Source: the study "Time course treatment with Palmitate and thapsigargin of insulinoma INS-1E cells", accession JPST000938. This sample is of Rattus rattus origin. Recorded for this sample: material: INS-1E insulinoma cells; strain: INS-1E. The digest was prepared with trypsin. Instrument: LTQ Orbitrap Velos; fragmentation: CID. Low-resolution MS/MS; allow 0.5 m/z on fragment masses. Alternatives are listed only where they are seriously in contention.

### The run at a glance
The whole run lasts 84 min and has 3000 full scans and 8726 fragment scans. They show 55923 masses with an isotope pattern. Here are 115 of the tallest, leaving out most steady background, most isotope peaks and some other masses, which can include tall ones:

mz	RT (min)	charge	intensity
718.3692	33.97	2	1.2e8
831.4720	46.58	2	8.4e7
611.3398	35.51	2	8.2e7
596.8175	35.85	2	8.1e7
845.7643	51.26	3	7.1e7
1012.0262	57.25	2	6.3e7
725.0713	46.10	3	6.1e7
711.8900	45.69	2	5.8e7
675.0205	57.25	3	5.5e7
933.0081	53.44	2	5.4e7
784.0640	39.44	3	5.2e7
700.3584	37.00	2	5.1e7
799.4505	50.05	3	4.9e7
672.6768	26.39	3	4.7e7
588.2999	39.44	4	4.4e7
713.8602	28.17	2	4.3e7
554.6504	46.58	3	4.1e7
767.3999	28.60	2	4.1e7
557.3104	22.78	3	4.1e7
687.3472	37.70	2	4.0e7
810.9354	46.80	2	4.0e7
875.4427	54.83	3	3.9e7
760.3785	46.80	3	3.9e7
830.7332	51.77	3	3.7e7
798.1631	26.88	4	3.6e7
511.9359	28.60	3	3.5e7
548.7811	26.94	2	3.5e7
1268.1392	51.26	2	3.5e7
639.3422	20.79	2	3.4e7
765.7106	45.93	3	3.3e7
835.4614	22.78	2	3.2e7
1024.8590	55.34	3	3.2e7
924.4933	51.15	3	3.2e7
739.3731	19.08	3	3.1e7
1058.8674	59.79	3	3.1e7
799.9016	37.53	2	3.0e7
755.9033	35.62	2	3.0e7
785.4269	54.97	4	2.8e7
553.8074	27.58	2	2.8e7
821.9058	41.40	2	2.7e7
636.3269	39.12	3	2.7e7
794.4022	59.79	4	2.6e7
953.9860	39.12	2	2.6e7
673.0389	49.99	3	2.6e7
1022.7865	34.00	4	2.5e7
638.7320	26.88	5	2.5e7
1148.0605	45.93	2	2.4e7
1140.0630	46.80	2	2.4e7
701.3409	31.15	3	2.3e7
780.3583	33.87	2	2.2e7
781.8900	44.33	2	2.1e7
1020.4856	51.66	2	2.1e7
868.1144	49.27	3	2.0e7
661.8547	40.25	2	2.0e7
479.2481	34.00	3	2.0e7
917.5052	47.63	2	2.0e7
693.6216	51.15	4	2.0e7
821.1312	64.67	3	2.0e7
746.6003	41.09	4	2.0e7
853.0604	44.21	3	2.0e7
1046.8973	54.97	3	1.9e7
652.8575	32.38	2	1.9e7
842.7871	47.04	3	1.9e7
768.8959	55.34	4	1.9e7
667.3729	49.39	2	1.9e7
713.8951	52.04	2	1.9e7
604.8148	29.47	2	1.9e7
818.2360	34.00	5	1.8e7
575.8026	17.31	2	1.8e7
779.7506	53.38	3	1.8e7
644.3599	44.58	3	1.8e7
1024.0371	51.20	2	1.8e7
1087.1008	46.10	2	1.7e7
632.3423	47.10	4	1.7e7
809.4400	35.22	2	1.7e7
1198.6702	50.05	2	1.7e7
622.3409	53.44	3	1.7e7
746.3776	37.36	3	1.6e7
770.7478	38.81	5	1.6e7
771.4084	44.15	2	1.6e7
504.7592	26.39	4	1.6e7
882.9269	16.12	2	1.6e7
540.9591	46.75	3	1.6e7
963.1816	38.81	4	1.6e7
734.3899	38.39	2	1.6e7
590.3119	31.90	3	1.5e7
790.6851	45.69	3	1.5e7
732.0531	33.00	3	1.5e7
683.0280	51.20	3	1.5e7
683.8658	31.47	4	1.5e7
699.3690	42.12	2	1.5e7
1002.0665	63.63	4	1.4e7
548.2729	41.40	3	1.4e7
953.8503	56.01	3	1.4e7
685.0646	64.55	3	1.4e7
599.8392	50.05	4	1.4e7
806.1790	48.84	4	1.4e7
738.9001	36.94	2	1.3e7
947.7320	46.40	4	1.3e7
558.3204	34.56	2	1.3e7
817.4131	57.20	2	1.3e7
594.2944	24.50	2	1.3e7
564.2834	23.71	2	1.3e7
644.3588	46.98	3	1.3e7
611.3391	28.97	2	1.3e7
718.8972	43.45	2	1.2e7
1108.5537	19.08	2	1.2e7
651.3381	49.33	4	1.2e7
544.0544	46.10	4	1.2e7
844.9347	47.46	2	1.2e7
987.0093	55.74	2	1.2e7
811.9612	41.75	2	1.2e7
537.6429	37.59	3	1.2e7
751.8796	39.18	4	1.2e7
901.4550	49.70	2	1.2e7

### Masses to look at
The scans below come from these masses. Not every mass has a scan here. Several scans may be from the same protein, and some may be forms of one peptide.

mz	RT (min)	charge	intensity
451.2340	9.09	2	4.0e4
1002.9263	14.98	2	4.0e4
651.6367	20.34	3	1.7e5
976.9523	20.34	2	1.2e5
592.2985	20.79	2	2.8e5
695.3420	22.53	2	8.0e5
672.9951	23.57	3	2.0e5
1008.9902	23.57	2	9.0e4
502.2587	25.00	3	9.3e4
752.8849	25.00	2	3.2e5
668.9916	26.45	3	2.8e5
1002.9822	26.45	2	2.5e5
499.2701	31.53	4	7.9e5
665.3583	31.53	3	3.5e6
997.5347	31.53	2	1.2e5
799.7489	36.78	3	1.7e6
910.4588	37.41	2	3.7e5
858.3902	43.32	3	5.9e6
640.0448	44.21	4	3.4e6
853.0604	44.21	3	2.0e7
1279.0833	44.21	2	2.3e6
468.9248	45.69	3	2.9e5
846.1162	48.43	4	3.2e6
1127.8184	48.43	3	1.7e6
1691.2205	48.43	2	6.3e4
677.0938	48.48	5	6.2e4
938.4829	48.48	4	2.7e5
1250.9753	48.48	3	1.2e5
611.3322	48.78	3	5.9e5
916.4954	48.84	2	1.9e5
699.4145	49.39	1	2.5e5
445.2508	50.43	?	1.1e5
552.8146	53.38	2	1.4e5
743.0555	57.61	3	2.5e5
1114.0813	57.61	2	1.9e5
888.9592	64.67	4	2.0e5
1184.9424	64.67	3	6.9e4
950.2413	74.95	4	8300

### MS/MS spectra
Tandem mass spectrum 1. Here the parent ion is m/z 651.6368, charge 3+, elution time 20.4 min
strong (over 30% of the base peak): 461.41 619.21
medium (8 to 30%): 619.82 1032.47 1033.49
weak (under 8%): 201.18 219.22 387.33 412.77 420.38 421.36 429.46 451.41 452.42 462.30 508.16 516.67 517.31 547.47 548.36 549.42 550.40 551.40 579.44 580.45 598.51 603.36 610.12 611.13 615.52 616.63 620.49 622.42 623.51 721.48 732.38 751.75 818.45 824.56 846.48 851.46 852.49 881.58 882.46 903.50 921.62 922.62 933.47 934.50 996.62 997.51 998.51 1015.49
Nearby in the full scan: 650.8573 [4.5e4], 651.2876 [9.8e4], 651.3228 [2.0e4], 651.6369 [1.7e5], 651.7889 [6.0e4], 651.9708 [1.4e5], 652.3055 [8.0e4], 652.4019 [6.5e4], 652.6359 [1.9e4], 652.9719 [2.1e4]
Potential peptides:
1. (ac)-M(ox)ERGAENGEPPEM(ox)K(itraq8) (prob. 0.99)
From: Spartin (Spart, E9PT90, Rattus norvegicus)
Interpreted peaks: y5++ 461.41 | b9 1032.47 | b9 13C 1033.49 | y1 451.41 | y5 921.62 | y13++ 882.46 | b6 732.38 | y5 13C 922.62

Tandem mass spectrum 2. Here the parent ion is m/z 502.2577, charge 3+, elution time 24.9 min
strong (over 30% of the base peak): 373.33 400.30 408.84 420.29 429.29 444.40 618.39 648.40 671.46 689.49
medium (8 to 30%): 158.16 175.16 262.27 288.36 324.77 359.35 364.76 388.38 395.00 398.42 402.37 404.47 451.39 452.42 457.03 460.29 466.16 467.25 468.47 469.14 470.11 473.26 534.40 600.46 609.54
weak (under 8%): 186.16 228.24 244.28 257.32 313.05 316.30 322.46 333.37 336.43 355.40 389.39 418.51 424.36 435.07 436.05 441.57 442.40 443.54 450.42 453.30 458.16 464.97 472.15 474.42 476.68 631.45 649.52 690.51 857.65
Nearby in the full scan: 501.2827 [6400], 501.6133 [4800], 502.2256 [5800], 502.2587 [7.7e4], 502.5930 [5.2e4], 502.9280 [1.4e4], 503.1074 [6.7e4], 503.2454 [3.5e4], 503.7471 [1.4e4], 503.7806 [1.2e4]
Potential peptides:
1. (itraq8)-DNNPAADTNLR (prob. 0.99)
From: HEAT repeat containing 5A (Heatr5a, A0ABK0LG41, Rattus norvegicus)
Interpreted peaks: b4++ 373.33 | b5++ 408.84 | y6 689.49 | b3 648.40 | y8++ 429.29 | b1 420.29 | y5 618.39 | b6++ 444.40 | y1 175.16 | b9-H2O++ or y5-H2O 600.46 | y2 288.36 | y3 402.37 | b2 534.40 | y1-NH3 158.16 | b9++ 609.54 | y6 13C 690.51 | b3 13C 649.52 | b3-NH3 631.45 | y8 857.65

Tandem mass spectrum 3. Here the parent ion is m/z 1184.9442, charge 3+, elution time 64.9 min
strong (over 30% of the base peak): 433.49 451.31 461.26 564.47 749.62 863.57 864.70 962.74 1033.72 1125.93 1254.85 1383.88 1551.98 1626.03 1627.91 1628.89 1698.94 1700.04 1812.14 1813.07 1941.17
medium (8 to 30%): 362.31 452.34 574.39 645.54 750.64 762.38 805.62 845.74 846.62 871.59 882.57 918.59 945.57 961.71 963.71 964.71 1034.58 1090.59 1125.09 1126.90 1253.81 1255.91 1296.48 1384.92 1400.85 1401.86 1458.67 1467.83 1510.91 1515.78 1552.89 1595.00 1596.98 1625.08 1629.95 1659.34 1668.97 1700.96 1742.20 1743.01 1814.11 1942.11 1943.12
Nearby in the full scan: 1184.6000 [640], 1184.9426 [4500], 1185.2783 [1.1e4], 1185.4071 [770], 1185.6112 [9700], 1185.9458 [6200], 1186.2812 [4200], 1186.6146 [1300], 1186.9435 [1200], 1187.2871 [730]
Potential peptides:
1. (itraq8)-GVLAC(cam)LDGYM(ox)NIALEQTEEYVNGQLK(itraq8) (prob. 0.99)
From: U6 snRNA-associated Sm-like protein LSm6 (Lsm6, A6IBZ0, Rattus norvegicus)
Interpreted peaks: b12 1627.91 | y1 451.31 | y5 863.57 | b12 13C 1628.89 | b14 1812.14 | y7 1125.93 | b2 461.26 | b25++ 1551.98 | b15 1941.17 | y4 749.62 | b7 1033.72 | b14 13C 1813.07 | b13 1698.94 | y6 962.74 | y2 564.47 | y9 1383.88 | y5 13C 864.70 | a2 or y1-H2O 433.49 | y8 1254.85 | b13 13C 1700.04 | b6 918.59 | b15 13C 1942.11 | b10 1400.85 | b3 574.39 | b9 1253.81 | y7 13C 1126.90 | b10 13C 1401.86 | b4 645.54 | y12 1742.20 | y8 13C 1255.91 | y1 13C 452.34 | y9 13C 1384.92 | y12 13C 1743.01 | y10-NH3 1467.83 | b5 805.62 | b7 13C 1034.58 | y12++ 871.59 | b8 1090.59 | b20++ 1296.48 | y5-NH3 846.62 | b1 362.31 | y5-H2O 845.74 | y11-H2O 1595.00

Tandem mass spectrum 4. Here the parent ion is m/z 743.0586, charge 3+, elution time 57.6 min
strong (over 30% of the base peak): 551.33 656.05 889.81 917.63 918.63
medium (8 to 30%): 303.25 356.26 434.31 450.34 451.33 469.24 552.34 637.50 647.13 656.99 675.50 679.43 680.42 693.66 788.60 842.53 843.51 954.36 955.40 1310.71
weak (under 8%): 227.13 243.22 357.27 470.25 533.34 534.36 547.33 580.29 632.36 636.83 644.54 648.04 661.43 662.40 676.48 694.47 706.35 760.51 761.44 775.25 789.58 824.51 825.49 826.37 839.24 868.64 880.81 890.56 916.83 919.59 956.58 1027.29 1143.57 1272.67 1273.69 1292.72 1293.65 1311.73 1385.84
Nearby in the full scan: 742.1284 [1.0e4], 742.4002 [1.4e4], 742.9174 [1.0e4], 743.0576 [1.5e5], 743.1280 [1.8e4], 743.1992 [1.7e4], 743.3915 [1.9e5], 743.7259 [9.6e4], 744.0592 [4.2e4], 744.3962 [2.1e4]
Potential peptides:
1. (itraq8)-ELQLEPEELYQTFQR (prob. 0.99)
From: Elongation factor 2 (Eef2, P05197, Rattus norvegicus)
Interpreted peaks: b5 917.63 | y10++ 656.05 | b5 13C 918.63 | y4 551.33 | b12++ 889.81 | y5 679.43 | y6 842.53 | y3 450.34 | b3 675.50 | y10-H2O++ 647.13 | y6 13C 843.51 | b4 788.60 | b13-H2O++ 954.36 | y7-H2O++ 469.24 | b9++ 693.66 | y5 13C 680.42 | y2 303.25 | y4 13C 552.34 | b1 434.31 | y10 1310.71 | b14++ 1027.29 | b8 1272.67 | b2 547.33 | b8++ 636.83 | y5-H2O 661.43 | y6-H2O 824.51 | a4 760.51 | b8 13C 1273.69 | b4 13C 789.58 | b3 13C 676.48 | b9 1385.84 | y10 13C 1311.73 | b11++ 839.24 | y10-H2O 1292.72 | y4-H2O 533.34 | b7 1143.57

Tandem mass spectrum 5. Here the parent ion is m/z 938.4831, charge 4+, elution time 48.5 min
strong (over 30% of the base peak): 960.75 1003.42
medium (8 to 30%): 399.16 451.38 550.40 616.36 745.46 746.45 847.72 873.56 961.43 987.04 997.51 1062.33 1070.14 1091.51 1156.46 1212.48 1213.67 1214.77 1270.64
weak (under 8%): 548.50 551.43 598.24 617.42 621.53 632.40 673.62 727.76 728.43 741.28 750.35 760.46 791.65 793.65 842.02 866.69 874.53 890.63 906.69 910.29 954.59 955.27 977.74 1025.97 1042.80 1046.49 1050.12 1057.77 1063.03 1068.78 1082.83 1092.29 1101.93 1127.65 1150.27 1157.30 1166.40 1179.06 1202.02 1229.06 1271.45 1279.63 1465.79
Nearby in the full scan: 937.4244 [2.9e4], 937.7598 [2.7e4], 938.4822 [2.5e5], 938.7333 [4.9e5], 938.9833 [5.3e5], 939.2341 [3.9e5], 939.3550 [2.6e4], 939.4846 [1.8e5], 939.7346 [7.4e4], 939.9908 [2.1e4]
Potential peptides:
1. (ac)-ASSEQAEQPNQPSSSPGSENVVPREPLIATAVK(itraq8) (prob. 0.90)
From: Peroxisomal membrane protein PEX14 (Pex14, Q642G4, Rattus norvegicus)
Interpreted peaks: b11 1212.48 | b7 745.46 | b6 616.36 | b11 13C 1213.67 | y18++ 1091.51 | y22++ 1270.64 | y2 550.40 | b7 13C 746.45 | y1 451.38 | b8 873.56 | b4-H2O 399.16 | b6 13C 617.42 | b7-NH3 728.43 | y3 621.53 | y2 13C 551.43 | y5 793.65 | y17++ 1042.80 | b6-H2O 598.24

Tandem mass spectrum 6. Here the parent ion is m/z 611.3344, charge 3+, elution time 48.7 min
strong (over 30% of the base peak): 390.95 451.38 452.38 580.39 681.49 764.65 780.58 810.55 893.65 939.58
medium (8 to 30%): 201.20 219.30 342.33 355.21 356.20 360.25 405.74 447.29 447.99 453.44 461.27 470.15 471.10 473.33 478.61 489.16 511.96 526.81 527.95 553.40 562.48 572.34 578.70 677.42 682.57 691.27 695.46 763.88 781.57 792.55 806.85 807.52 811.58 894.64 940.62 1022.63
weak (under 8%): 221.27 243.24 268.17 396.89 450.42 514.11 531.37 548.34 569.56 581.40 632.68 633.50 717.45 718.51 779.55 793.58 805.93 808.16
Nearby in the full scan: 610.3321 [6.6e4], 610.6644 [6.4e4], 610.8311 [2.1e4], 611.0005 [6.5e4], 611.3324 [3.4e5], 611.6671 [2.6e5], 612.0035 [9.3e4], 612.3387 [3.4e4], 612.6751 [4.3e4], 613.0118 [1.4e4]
Potential peptides:
1. (itraq8)-FTQVLEDDEK(itraq8) (prob. 0.99)
From: Sister chromatid cohesion protein PDS5 homolog B (Pds5b, Q6TRW4, Rattus norvegicus)
Interpreted peaks: y1 451.38 | b4 780.58 | b3 681.49 | b4++ 390.95 | y4 810.55 | b5 893.65 | y2 580.39 | y5 939.58 | b4 13C 781.57 | y3 695.46 | y6++ 526.81 | b3 13C 682.57 | b6++ 511.96 | b5++ 447.29 | b6 1022.63 | b5 13C 894.64 | y9++ or b9++ 691.27 | y4 13C 811.58 | y5 13C 940.62 | b2 553.40 | y3-H2O 677.42 | y2-H2O 562.48 | b7++ 569.56 | y2 13C 581.40

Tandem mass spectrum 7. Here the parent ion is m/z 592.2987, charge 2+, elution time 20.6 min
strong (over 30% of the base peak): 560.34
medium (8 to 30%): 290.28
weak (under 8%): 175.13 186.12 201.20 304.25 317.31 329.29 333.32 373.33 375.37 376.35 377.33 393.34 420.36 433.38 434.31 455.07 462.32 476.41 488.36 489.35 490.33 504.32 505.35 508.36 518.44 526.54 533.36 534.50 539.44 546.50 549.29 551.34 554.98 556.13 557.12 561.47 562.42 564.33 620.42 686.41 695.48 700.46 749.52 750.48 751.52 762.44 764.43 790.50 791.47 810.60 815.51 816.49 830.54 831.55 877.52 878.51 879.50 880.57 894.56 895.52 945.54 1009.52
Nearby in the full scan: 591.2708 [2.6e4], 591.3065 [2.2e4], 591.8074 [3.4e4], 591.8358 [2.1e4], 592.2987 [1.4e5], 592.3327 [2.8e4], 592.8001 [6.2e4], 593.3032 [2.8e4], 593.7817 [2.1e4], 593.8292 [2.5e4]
Potential peptides:
1. (itraq8)-EVSMEER (prob. 0.35)
From: EMAP like 6 (Eml6, A0ABK0LRF1, Rattus norvegicus), if the peptide is right
Interpreted peaks: b1 434.31 | y3 433.38 | y1 175.13 | b4 751.52 | b2 533.36 | y4 564.33 | y6 750.48

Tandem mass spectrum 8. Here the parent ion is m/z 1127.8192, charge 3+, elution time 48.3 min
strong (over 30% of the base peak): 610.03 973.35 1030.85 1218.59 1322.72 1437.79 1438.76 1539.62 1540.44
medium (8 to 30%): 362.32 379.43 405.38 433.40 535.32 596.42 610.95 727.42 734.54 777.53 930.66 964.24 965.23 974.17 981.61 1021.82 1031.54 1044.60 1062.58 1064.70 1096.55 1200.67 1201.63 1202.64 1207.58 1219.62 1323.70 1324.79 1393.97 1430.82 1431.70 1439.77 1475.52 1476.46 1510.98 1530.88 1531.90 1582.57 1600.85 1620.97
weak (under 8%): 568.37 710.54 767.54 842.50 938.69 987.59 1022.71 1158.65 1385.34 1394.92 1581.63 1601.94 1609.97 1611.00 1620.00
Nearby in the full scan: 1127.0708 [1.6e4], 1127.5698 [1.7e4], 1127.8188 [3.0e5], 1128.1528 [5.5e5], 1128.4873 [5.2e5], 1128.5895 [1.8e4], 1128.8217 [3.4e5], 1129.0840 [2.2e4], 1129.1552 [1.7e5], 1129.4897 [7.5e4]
Potential peptides:
1. (itraq8)-GAYGGGYGGYDDYNGYNDGYGFGSDRFGR (prob. 0.99)
From: Heterogeneous nuclear ribonucleoprotein H (Hnrnph1, Q8VHV7, Rattus norvegicus)
Interpreted peaks: y17++ 973.35 | y11++ 610.03 | b12 1437.79 | b12 13C 1438.76 | y11 1218.59 | b11 1322.72 | y18++ 1030.85 | b11 13C 1323.70 | y11 13C 1219.62 | y17-H2O++ 964.24 | y11-H2O 1200.67 | y4 535.32 | y27++ 1475.52 | b2 433.40 | b13 1600.85 | b7 930.66 | y28++ 1510.98 | y26++ 1393.97 | y3 379.43 | y9-NH3 981.61 | b1 362.32 | b3 596.42 | b9 1044.60 | a2 405.38 | b10 1207.58 | y7-NH3 777.53 | b5 710.54 | b8 987.59 | b13 13C 1601.94 | a3 568.37 | b6 767.54

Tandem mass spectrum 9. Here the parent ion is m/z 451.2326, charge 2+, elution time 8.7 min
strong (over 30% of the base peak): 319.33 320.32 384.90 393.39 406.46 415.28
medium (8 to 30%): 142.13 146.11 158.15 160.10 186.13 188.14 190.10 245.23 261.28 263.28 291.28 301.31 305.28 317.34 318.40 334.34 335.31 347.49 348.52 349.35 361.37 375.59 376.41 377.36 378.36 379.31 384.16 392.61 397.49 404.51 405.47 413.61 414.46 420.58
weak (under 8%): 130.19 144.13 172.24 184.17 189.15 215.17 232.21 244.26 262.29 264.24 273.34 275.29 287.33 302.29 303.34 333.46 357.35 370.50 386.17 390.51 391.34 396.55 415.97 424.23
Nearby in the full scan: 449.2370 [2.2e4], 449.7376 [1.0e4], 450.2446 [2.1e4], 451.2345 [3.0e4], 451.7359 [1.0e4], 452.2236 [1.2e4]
Potential peptides: none found

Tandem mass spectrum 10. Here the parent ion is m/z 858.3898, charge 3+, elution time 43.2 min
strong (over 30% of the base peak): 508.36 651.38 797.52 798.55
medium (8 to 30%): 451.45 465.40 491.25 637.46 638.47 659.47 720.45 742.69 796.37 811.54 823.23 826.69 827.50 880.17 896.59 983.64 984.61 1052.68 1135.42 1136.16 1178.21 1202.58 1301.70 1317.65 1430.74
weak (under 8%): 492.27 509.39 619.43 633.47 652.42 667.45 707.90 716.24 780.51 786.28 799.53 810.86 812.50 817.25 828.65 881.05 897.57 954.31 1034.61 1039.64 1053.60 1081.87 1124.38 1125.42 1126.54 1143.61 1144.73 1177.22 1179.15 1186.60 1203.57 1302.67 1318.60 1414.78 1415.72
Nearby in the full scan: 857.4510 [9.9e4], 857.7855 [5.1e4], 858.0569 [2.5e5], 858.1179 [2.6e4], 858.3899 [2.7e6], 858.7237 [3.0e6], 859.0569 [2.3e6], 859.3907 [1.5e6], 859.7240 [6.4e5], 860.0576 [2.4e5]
Potential peptides:
1. (itraq8)-C(cam)SVC(cam)P(ox)DYDLC(cam)SVC(cam)EGK(itraq8) (prob. 0.70)
From: Sequestosome-1 (Sqstm1, O08623, Rattus norvegicus), if the peptide is right
Interpreted peaks: y4 797.52 | y2 508.36 | y4 13C 798.55 | b3 651.38 | y6 983.64 | b4 811.54 | y3 637.46 | y5 896.59 | y1 451.45 | b8++ 659.47 | y6 13C 984.61 | b8 1317.65 | b7 1202.58 | b12-H2O++ 880.17 | b1 465.40 | y3 13C 638.47 | b9 1430.74 | b8 13C 1318.60 | b3 13C 652.42 | b6 1039.64 | b4 13C 812.50 | y4-NH3 780.51 | y7 1143.61 | y2 13C 509.39 | y5 13C 897.57 | y3-H2O 619.43 | b7 13C 1203.57 | b3-H2O 633.47 | y7 13C 1144.73

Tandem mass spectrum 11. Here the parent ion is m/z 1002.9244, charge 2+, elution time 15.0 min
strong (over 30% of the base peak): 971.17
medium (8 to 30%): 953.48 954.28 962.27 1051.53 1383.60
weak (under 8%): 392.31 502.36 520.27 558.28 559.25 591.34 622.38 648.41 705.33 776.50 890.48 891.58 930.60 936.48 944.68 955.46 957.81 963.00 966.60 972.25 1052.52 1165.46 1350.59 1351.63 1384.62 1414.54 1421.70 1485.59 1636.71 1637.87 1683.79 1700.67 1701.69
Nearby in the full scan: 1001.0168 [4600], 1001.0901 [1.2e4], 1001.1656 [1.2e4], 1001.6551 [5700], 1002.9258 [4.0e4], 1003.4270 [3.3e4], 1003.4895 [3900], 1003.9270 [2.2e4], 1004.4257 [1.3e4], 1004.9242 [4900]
Potential peptides:
1. (itraq8)-SQAGGAC(cam)DC(cam)GDSNVM(ox)R (prob. 0.99)
From: E3 ubiquitin-protein ligase (Ubr3, D4A7F0, Rattus norvegicus)
Interpreted peaks: y8 954.28 | b11 1383.60 | b8 1051.53 | y5 622.38 | b11 13C 1384.62 | b8 13C 1052.52 | b3 591.34 | y13 1414.54 | y8 13C 955.46 | b1 392.31 | b2-H2O 502.36 | b14 1683.79 | b4 648.41

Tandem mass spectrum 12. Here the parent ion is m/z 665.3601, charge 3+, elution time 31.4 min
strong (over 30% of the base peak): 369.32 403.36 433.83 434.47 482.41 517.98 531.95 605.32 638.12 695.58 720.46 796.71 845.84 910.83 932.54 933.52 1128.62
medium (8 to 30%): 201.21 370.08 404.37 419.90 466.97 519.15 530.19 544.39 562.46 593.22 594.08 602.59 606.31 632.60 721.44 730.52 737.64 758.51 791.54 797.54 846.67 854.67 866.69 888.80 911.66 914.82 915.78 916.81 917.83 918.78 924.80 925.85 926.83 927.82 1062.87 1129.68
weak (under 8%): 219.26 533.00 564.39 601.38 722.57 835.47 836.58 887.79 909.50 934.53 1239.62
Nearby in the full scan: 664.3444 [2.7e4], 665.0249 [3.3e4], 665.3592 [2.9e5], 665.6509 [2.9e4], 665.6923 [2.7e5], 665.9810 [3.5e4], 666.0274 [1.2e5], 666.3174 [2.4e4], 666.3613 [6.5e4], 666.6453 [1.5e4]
Potential peptides:
1. (itraq8)-K(itraq8)EPVPDDSDLDR (prob. 0.99)
From: Cytoplasmic dynein 1 intermediate chain 1 (Dync1i1, Q63100, Rattus norvegicus)
Interpreted peaks: b4++ 531.95 | b2++ 433.83 | y8 932.54 | b9++ 796.71 | y5 605.32 | y3 403.36 | b7++ 695.58 | y10 1128.62 | y6 720.46 | y8 13C 933.52 | b11++ 910.83 | b1++ 369.32 | b6++ 638.12 | b3++ 482.41 | y10 13C 1129.68 | y5 13C 606.31 | b4 1062.87 | y8++ 466.97 | b2 866.69 | y6 13C 721.44 | b1 737.64 | y3 13C 404.37 | y11-H2O 1239.62 | y7 835.47

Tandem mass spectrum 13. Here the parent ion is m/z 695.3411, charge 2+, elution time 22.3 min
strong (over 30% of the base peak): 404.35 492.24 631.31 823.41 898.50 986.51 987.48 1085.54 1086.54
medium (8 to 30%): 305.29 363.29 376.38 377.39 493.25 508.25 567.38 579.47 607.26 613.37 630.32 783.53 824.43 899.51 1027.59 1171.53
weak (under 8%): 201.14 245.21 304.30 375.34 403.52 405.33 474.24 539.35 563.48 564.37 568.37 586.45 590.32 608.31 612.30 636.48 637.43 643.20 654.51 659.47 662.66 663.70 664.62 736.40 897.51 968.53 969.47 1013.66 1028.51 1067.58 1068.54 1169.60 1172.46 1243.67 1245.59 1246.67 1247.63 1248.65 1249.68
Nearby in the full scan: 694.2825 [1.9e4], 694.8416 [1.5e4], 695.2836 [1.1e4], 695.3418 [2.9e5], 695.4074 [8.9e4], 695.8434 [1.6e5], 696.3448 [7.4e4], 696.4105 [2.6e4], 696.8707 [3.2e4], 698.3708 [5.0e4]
Potential peptides:
1. (itraq8)-VYSEDETSR (prob. 0.99)
From: Growth factor receptor-bound protein 14 (Grb14, O88900, Rattus norvegicus)
Interpreted peaks: y8 986.51 | b1 404.35 | y4 492.24 | b5 898.50 | y8 13C 987.48 | y7 823.41 | y5 607.26 | b2 567.38 | y3 363.29 | a1 376.38 | b6 1027.59 | b5 13C 899.51 | y7 13C 824.43 | y4 13C 493.25 | b4 783.53 | y4-H2O 474.24 | b1 13C 405.33 | y6 736.40 | y5++ 304.30 | y8-H2O 968.53 | b3 654.51 | b3-H2O 636.48 | a2 539.35 | b6 13C 1028.51 | b2 13C 568.37 | y5-NH3 590.32 | y5 13C 608.31 | y2-NH3 245.21

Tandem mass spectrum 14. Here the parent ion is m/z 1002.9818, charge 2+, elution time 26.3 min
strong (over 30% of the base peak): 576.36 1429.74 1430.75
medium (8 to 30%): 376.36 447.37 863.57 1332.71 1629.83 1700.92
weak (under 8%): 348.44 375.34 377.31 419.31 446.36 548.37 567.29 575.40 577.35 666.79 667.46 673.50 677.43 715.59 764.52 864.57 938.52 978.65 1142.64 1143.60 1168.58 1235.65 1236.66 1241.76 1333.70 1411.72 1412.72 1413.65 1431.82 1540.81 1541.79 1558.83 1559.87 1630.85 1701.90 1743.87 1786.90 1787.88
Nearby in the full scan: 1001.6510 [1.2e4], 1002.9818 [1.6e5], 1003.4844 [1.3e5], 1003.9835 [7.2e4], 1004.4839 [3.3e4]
Potential peptides:
1. (itraq8)-AAEPPPC(cam)DVSTGQESR (prob. 0.99)
From: Transmembrane 7 superfamily member 3 (Tm7sf3, Q5FVF4, Rattus norvegicus)
Interpreted peaks: y13 1429.74 | y13 13C 1430.75 | y5 576.36 | y8 863.57 | b1 376.36 | b2 447.37 | y12 1332.71 | y15 1629.83 | y11 1235.65 | b8 1142.64 | a3 548.37 | y8 13C 864.57 | y5 13C 577.35 | y12 13C 1333.70 | y15 13C 1630.85 | y14-H2O 1540.81 | y14 1558.83 | y7 764.52 | b4 673.50 | y13++ 715.59 | y11 13C 1236.66 | b9 1241.76 | y14 13C 1559.87 | b8 13C 1143.60 | b14 1743.87 | a1 348.44 | b1 13C 377.31 | y6 677.43

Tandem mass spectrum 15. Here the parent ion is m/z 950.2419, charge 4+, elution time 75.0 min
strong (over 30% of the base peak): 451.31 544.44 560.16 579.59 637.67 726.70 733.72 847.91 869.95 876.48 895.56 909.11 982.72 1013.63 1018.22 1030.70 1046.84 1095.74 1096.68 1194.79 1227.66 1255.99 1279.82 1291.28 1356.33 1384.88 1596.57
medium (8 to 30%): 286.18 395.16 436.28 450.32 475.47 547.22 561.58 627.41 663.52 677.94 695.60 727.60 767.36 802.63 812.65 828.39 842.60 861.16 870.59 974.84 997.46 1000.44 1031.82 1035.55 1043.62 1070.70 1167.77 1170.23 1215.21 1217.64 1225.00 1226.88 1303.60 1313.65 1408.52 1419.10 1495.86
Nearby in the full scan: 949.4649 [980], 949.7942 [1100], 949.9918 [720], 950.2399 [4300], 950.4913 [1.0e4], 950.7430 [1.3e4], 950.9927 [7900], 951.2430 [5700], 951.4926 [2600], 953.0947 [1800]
Potential peptides:
1. (itraq8)-QESGYLIEEIGDVLLARFDGAEGSW(diox)FQK(itraq8) (prob. 0.35)
From: Rho guanine nucleotide exchange factor 1 (Arhgef1, Q9Z1I6, Rattus norvegicus), if the peptide is right
Interpreted peaks: y3 726.70 | b6 or b15++ 982.72 | b7 1095.74 | b20++ 1255.99 | b21++ 1291.28 | b16++ 1018.22 | y1 451.31 | b2-H2O 544.44 | y2 579.59 | y14++ 974.84 | y7 1217.64 | b24-H2O++ 1419.10 | y6-H2O 1070.70 | y3 13C 727.60 | y2-H2O 561.58

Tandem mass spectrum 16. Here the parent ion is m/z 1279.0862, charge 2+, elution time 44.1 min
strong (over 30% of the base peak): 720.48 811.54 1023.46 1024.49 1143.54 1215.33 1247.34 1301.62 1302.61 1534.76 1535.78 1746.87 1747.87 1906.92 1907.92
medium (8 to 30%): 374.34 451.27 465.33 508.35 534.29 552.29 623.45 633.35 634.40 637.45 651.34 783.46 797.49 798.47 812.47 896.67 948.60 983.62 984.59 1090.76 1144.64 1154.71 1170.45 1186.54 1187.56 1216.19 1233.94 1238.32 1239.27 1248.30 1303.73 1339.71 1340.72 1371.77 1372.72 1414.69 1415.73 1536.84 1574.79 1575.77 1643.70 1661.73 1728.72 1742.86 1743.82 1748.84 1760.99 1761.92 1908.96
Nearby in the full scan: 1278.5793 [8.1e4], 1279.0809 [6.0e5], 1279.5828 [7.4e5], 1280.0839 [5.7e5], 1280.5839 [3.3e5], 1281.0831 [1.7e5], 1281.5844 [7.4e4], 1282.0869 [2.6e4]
Potential peptides:
1. (itraq8)-C(cam)SVC(cam)PDYDLC(cam)SVC(cam)EGK(itraq8) (prob. 0.99)
From: Sequestosome-1 (Sqstm1, O08623, Rattus norvegicus)
Interpreted peaks: b6 1023.46 | y10 1534.76 | y12 1746.87 | b8 1301.62 | b4 811.54 | y12 13C 1747.87 | y10 13C 1535.78 | y13 1906.92 | b8 13C 1302.61 | y13 13C 1907.92 | b6 13C 1024.49 | y7 1143.54 | y4 797.49 | b3-H2O 633.35 | b7 1186.54 | b3 651.34 | b12-H2O 1742.86 | a4 783.46 | b9 1414.69 | y2 508.35 | y6 983.62 | y9 1371.77 | b2-H2O 534.29 | b1 465.33 | b2 552.29 | b4 13C 812.47 | b12-H2O 13C 1743.82 | b7 13C 1187.56 | b10 1574.79 | b11-H2O 1643.70 | b11 1661.73 | y9 13C 1372.72 | b10 13C 1575.77 | b9 13C 1415.73 | y6 13C 984.59 | y4 13C 798.47 | y5 896.67 | a3 623.45 | b3-H2O 13C 634.40 | y1 451.27 | y7 13C 1144.64 | y3 637.45

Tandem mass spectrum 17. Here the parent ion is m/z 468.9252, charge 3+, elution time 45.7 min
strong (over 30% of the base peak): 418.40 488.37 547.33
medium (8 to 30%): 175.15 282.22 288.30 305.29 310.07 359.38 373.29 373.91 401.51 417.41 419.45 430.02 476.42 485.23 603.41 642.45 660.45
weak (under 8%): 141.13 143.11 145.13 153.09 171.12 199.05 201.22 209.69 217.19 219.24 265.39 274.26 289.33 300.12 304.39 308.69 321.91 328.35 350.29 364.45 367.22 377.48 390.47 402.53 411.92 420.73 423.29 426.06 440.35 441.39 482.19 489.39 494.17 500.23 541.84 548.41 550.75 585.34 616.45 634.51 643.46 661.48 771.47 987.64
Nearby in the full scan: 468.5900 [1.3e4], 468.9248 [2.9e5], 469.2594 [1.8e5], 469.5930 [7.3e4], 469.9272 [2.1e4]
Potential peptides:
1. (itraq8)-LES(-h2o)EGDSLLR (prob. 0.55)
2. (itraq8)-LESE(-h2o)GDSLLR (prob. 0.35)
Same sequence; the site is what is uncertain.
From: Protein transport protein Sec31A (Sec31a, Q9Z2Q1, Rattus norvegicus)
Interpreted peaks (best match): b1 418.40 | b2 547.33 | y4 488.37 | y6 660.45 | b4++ 373.29 | y2 288.30 | y6-H2O 642.45 | y3 or b5++ 401.51 | y8++ 430.02 | y5 603.41 | y1 175.15 | b1 13C 419.45 | y9-H2O++ 485.23 | y4 13C 489.39 | y7-H2O 771.47 | y6 13C 661.48 | y6-H2O 13C 643.46 | b2 13C 548.41 | y3++ 201.22 | b3 616.45 | y9 987.64

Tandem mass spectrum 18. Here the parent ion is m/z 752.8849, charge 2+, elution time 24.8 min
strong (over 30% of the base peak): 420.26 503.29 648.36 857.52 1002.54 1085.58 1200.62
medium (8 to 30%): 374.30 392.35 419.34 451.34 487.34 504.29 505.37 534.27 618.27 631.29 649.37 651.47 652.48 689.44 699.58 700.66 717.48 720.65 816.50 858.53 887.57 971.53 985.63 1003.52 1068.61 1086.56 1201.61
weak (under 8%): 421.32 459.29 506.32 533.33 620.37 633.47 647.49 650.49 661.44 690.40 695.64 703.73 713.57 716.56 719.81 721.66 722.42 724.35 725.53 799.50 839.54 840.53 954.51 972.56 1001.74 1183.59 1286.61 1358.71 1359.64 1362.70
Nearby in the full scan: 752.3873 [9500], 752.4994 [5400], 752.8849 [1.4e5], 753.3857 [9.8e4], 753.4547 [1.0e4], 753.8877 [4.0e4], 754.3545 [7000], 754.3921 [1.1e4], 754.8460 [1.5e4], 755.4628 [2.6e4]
The same neutral mass as scan 2, in a different charge state and at about the same time. The peaks in common include that scan's b1, b2, b3, y5, y6 and y8.
Potential peptides:
1. (itraq8)-DNNPAADTNLR (prob. 0.99)
From: HEAT repeat containing 5A (Heatr5a, A0ABK0LG41, Rattus norvegicus)
Interpreted peaks: y4 503.29 | y8 857.52 | b3 648.36 | b7 1002.54 | b1 420.26 | y10 1085.58 | b9-NH3 1200.62 | y8 13C 858.53 | b9-NH3 13C 1201.61 | b2 534.27 | y4 13C 504.29 | b7 13C 1003.52 | a4 717.48 | y9 971.53 | b3 13C 649.37 | b6 887.57 | b3-NH3 631.29 | y5 618.27 | b5 816.50 | y6 689.44 | a1 392.35 | y10-NH3 1068.61 | y6 13C 690.40 | y9 13C 972.56 | y8-H2O 839.54 | a3 620.37 | b1 13C 421.32 | b5-NH3 799.50 | y9-NH3 954.51

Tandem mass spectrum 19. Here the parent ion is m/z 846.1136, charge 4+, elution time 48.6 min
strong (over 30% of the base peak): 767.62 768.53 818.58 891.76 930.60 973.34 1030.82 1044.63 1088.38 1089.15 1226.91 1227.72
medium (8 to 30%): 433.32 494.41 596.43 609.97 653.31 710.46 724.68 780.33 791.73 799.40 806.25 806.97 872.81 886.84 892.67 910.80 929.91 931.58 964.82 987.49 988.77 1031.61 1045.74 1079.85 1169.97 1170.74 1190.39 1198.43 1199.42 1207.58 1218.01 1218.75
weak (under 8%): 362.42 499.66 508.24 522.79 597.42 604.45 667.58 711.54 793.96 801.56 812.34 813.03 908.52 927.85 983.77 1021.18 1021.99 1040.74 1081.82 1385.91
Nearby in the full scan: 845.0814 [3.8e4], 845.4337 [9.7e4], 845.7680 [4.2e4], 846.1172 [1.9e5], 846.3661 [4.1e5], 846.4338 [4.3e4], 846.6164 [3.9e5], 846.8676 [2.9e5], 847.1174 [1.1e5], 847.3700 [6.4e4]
The same neutral mass as scan 8, in a different charge state and at about the same time. The peaks in common include scan 8's b7, b8, b9, b10, y11, y11++, y17++ and y18++.
Potential peptides:
1. (itraq8)-GAYGGGYGGYDDYNGYNDGYGFGSDRFGR (prob. 0.99)
From: Heterogeneous nuclear ribonucleoprotein H (Hnrnph1, Q8VHV7, Rattus norvegicus)
Interpreted peaks: y19++ 1088.38 | b6 767.62 | y22++ 1226.91 | b7 930.60 | y16++ or y24+++ 891.76 | b9 1044.63 | y17++ 973.34 | y18++ 1030.82 | b6 13C 768.53 | y21++ 1198.43 | y20++ 1169.97 | y20+++ 780.33 | b8 987.49 | b5 710.46 | b2 433.32 | y13++ 724.68 | b3 596.43 | b7 13C 931.58 | y21+++ 799.40 | b4 653.31 | y14++ 806.25 | y11++ 609.97 | b9 13C 1045.74 | y11 1218.75 | b15++ 886.84 | b8++ 494.41 | y23+++ 872.81 | y25+++ 910.80 | b10 1207.58 | b5 13C 711.54 | b3 13C 597.42 | y12++ 667.58 | b1 362.42

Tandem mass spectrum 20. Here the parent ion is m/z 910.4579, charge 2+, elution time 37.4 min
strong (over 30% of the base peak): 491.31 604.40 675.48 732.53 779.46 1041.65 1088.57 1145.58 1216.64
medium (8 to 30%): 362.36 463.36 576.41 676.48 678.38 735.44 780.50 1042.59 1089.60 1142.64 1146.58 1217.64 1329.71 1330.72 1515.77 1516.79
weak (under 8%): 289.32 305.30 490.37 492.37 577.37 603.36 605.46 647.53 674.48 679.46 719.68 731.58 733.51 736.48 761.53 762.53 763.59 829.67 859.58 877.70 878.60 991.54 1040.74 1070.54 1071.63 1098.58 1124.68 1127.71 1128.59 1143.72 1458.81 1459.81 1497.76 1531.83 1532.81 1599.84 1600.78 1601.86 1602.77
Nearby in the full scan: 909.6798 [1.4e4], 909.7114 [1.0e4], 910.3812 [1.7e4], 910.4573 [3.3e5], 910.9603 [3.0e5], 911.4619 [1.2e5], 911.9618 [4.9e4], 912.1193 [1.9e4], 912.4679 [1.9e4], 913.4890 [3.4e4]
Potential peptides:
1. (itraq8)-GEIAGPPDTPYEGGR (prob. 0.99)
From: Ubiquitin-conjugating enzyme E2 K (Ube2k, A0A8I6A356, Rattus norvegicus)
Interpreted peaks: y7 779.46 | b8 1041.65 | y11 1145.58 | b2 491.31 | b4 675.48 | y10 1088.57 | y12 1216.64 | b3 604.40 | b5 732.53 | y7 13C 780.50 | y11 13C 1146.58 | b8 13C 1042.59 | y13 1329.71 | y12 13C 1217.64 | y10 13C 1089.60 | y6 678.38 | a3 576.41 | b1 362.36 | b9 1142.64 | a2 463.36 | y13 13C 1330.72 | b4 13C 676.48 | y7-H2O 761.53 | b5 13C 733.51 | y3 289.32 | y9 991.54 | b12 1531.83 | y6 13C 679.46 | b3 13C 605.46 | b2 13C 492.37 | b6 829.67 | b9-H2O 1124.68 | b9 13C 1143.72 | b12 13C 1532.81 | y11-NH3 1128.59 | y14 1458.81 | y10-NH3 1071.63 | y7-H2O 13C 762.53 | a4 647.53 | y10-H2O 1070.54 | y14 13C 1459.81 | y11-H2O 1127.71

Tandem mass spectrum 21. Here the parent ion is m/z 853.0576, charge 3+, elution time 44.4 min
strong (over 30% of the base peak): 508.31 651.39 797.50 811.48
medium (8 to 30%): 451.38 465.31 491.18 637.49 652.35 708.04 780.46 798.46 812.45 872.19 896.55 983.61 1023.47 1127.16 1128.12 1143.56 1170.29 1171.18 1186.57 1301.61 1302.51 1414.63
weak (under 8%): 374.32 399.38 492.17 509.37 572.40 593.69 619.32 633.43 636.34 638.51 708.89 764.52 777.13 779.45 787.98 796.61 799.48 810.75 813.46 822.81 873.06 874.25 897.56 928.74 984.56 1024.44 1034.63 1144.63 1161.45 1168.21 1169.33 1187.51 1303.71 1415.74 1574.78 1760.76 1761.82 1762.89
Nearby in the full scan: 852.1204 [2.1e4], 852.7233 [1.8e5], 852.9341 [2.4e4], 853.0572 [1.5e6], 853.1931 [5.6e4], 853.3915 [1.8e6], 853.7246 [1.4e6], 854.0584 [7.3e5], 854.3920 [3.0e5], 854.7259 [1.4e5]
The same neutral mass as scan 16, in a different charge state and at about the same time. The peaks in common include that scan's b10, y1, y2, y3, y4, y5, y6 and y7.
Potential peptides:
1. (itraq8)-C(cam)SVC(cam)PDYDLC(cam)SVC(cam)EGK(itraq8) (prob. 0.99)
From: Sequestosome-1 (Sqstm1, O08623, Rattus norvegicus)
Interpreted peaks: y4 797.50 | b3 or b8++ 651.39 | b4 811.48 | y2 508.31 | y4 13C 798.46 | y6 983.61 | y3 637.49 | b9++ 708.04 | y5 896.55 | b8 1301.61 | b4 13C 812.45 | b12-H2O++ 872.19 | b9 1414.63 | b7 1186.57 | y7 1143.56 | y1 451.38 | b1 465.31 | b6 1023.47 | b8 13C 1302.51 | y4-NH3 780.46 | y6 13C 984.56 | b7 13C 1187.51 | b9 13C 1415.74 | y7++ 572.40 | b12 1760.76 | b10++ 787.98 | y3 13C 638.51 | b12 13C 1761.82 | y4++ 399.38 | y2 13C 509.37 | y7 13C 1144.63 | y5 13C 897.56 | b3-H2O 633.43 | b6 13C 1024.44 | b10 1574.78

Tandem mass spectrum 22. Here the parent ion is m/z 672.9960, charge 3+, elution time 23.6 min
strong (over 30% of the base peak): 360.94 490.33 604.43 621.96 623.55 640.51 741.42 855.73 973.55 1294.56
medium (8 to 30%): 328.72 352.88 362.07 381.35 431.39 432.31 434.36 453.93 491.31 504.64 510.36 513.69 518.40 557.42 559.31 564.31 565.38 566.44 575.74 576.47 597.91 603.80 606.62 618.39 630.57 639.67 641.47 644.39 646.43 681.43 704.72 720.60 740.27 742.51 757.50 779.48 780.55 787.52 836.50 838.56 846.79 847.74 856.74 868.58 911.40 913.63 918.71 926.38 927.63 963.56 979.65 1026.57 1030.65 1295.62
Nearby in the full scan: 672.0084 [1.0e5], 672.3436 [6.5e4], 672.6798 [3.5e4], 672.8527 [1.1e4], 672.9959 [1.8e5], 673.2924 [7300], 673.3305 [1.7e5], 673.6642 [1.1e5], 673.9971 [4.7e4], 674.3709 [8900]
Potential peptides:
1. (itraq8)-GGAPAEGEGTETPPEASR (prob. 0.90)
From: DNA (cytosine-5)-methyltransferase 3A (Dnmt3a, Q1LZ53, Rattus norvegicus)
Interpreted peaks: b11-H2O++ 621.96 | b5-H2O 640.51 | b3 490.33 | b8 973.55 | b6 787.52 | y8-H2O 868.58 | b12++ 681.43 | y7 757.50 | b5-H2O 13C 641.47 | y5 559.31 | b9 1030.65

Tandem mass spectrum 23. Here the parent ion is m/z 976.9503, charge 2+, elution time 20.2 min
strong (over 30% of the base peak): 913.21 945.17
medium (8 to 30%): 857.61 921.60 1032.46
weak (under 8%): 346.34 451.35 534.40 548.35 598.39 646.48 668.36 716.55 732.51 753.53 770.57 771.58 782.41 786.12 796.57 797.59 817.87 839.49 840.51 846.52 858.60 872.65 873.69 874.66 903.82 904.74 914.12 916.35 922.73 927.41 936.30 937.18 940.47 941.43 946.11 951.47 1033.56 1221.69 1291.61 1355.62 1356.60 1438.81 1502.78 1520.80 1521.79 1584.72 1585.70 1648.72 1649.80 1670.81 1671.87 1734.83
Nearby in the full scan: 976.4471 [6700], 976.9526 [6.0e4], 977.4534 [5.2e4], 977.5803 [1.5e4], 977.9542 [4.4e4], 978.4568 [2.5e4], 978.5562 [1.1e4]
Same neutral mass as scan 1, at another charge and at about the same time. The peaks in common include scan 1's b9, y1 and y5.
Potential peptides:
1. (ac)-M(ox)ERGAENGEPPEM(ox)K(itraq8) (prob. 0.90)
From: Spartin (Spart, E9PT90, Rattus norvegicus)
Interpreted peaks: b9 1032.46 | y5 921.60 | y5 13C 922.73 | y1 451.35

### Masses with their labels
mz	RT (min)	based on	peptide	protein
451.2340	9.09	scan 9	unassigned	-
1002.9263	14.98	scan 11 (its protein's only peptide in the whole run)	(itraq8)-SQAGGAC(cam)DC(cam)GDSNVM(ox)R	Ubr3 (rests on one peptide)
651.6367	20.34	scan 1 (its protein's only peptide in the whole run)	(ac)-M(ox)ERGAENGEPPEM(ox)K(itraq8)	Spart (rests on one peptide)
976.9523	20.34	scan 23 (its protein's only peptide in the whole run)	(ac)-M(ox)ERGAENGEPPEM(ox)K(itraq8)	Spart (rests on one peptide)
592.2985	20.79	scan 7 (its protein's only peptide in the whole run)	(itraq8)-EVSMEER (only a guess)	Eml6, if the peptide is right (rests on one peptide)
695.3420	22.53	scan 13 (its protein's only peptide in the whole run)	(itraq8)-VYSEDETSR	Grb14 (rests on one peptide)
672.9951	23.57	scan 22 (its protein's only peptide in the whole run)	(itraq8)-GGAPAEGEGTETPPEASR	Dnmt3a (rests on one peptide)
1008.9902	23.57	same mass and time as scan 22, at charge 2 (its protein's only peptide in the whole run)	(itraq8)-GGAPAEGEGTETPPEASR	Dnmt3a (rests on one peptide)
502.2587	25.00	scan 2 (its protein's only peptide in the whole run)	(itraq8)-DNNPAADTNLR	Heatr5a (rests on one peptide)
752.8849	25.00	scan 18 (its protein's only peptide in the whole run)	(itraq8)-DNNPAADTNLR	Heatr5a (rests on one peptide)
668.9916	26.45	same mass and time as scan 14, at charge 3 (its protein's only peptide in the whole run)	(itraq8)-AAEPPPC(cam)DVSTGQESR	Tm7sf3 (rests on one peptide)
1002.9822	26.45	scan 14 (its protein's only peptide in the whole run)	(itraq8)-AAEPPPC(cam)DVSTGQESR	Tm7sf3 (rests on one peptide)
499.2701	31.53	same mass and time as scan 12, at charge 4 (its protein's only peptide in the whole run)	(itraq8)-K(itraq8)EPVPDDSDLDR	Dync1i1 (rests on one peptide)
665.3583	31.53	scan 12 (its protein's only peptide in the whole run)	(itraq8)-K(itraq8)EPVPDDSDLDR	Dync1i1 (rests on one peptide)
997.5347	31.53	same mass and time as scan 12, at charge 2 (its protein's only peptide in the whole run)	(itraq8)-K(itraq8)EPVPDDSDLDR	Dync1i1 (rests on one peptide)
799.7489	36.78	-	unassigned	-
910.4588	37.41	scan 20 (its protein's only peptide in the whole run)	(itraq8)-GEIAGPPDTPYEGGR	Ube2k (rests on one peptide)
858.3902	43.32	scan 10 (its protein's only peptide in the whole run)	(itraq8)-C(cam)SVC(cam)P(ox)DYDLC(cam)SVC(cam)EGK(itraq8) (uncertain)	Sqstm1, if the peptide is right (rests on one peptide)
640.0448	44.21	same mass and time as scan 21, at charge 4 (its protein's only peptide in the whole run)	(itraq8)-C(cam)SVC(cam)PDYDLC(cam)SVC(cam)EGK(itraq8)	Sqstm1 (rests on one peptide)
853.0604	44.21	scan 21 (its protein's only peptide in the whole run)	(itraq8)-C(cam)SVC(cam)PDYDLC(cam)SVC(cam)EGK(itraq8)	Sqstm1 (rests on one peptide)
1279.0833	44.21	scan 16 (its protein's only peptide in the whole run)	(itraq8)-C(cam)SVC(cam)PDYDLC(cam)SVC(cam)EGK(itraq8)	Sqstm1 (rests on one peptide)
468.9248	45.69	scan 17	(itraq8)-LES(-h2o)EGDSLLR (site uncertain)	Sec31a
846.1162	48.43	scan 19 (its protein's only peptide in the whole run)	(itraq8)-GAYGGGYGGYDDYNGYNDGYGFGSDRFGR	Hnrnph1 (rests on one peptide)
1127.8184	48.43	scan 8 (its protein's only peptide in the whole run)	(itraq8)-GAYGGGYGGYDDYNGYNDGYGFGSDRFGR	Hnrnph1 (rests on one peptide)
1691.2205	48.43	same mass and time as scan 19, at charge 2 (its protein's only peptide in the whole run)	(itraq8)-GAYGGGYGGYDDYNGYNDGYGFGSDRFGR	Hnrnph1 (rests on one peptide)
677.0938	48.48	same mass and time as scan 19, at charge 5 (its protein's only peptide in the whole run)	(itraq8)-GAYGGGYGGYDDYNGYNDGYGFGSDRFGR	Hnrnph1 (rests on one peptide)
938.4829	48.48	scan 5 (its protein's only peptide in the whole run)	(ac)-ASSEQAEQPNQPSSSPGSENVVPREPLIATAVK(itraq8)	Pex14 (rests on one peptide)
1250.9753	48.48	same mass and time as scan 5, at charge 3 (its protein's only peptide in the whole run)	(ac)-ASSEQAEQPNQPSSSPGSENVVPREPLIATAVK(itraq8)	Pex14 (rests on one peptide)
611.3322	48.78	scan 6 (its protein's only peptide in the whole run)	(itraq8)-FTQVLEDDEK(itraq8)	Pds5b (rests on one peptide)
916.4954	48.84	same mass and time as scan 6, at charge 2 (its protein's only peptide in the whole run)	(itraq8)-FTQVLEDDEK(itraq8)	Pds5b (rests on one peptide)
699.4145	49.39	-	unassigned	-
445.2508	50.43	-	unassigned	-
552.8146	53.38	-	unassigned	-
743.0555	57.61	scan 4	(itraq8)-ELQLEPEELYQTFQR	Eef2
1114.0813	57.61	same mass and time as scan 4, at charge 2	(itraq8)-ELQLEPEELYQTFQR	Eef2
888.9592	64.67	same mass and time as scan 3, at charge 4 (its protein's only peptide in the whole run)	(itraq8)-GVLAC(cam)LDGYM(ox)NIALEQTEEYVNGQLK(itraq8)	Lsm6 (rests on one peptide)
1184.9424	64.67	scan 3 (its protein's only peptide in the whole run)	(itraq8)-GVLAC(cam)LDGYM(ox)NIALEQTEEYVNGQLK(itraq8)	Lsm6 (rests on one peptide)
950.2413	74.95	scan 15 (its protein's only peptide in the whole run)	(itraq8)-QESGYLIEEIGDVLLARFDGAEGSW(diox)FQK(itraq8) (only a guess)	Arhgef1, if the peptide is right (rests on one peptide)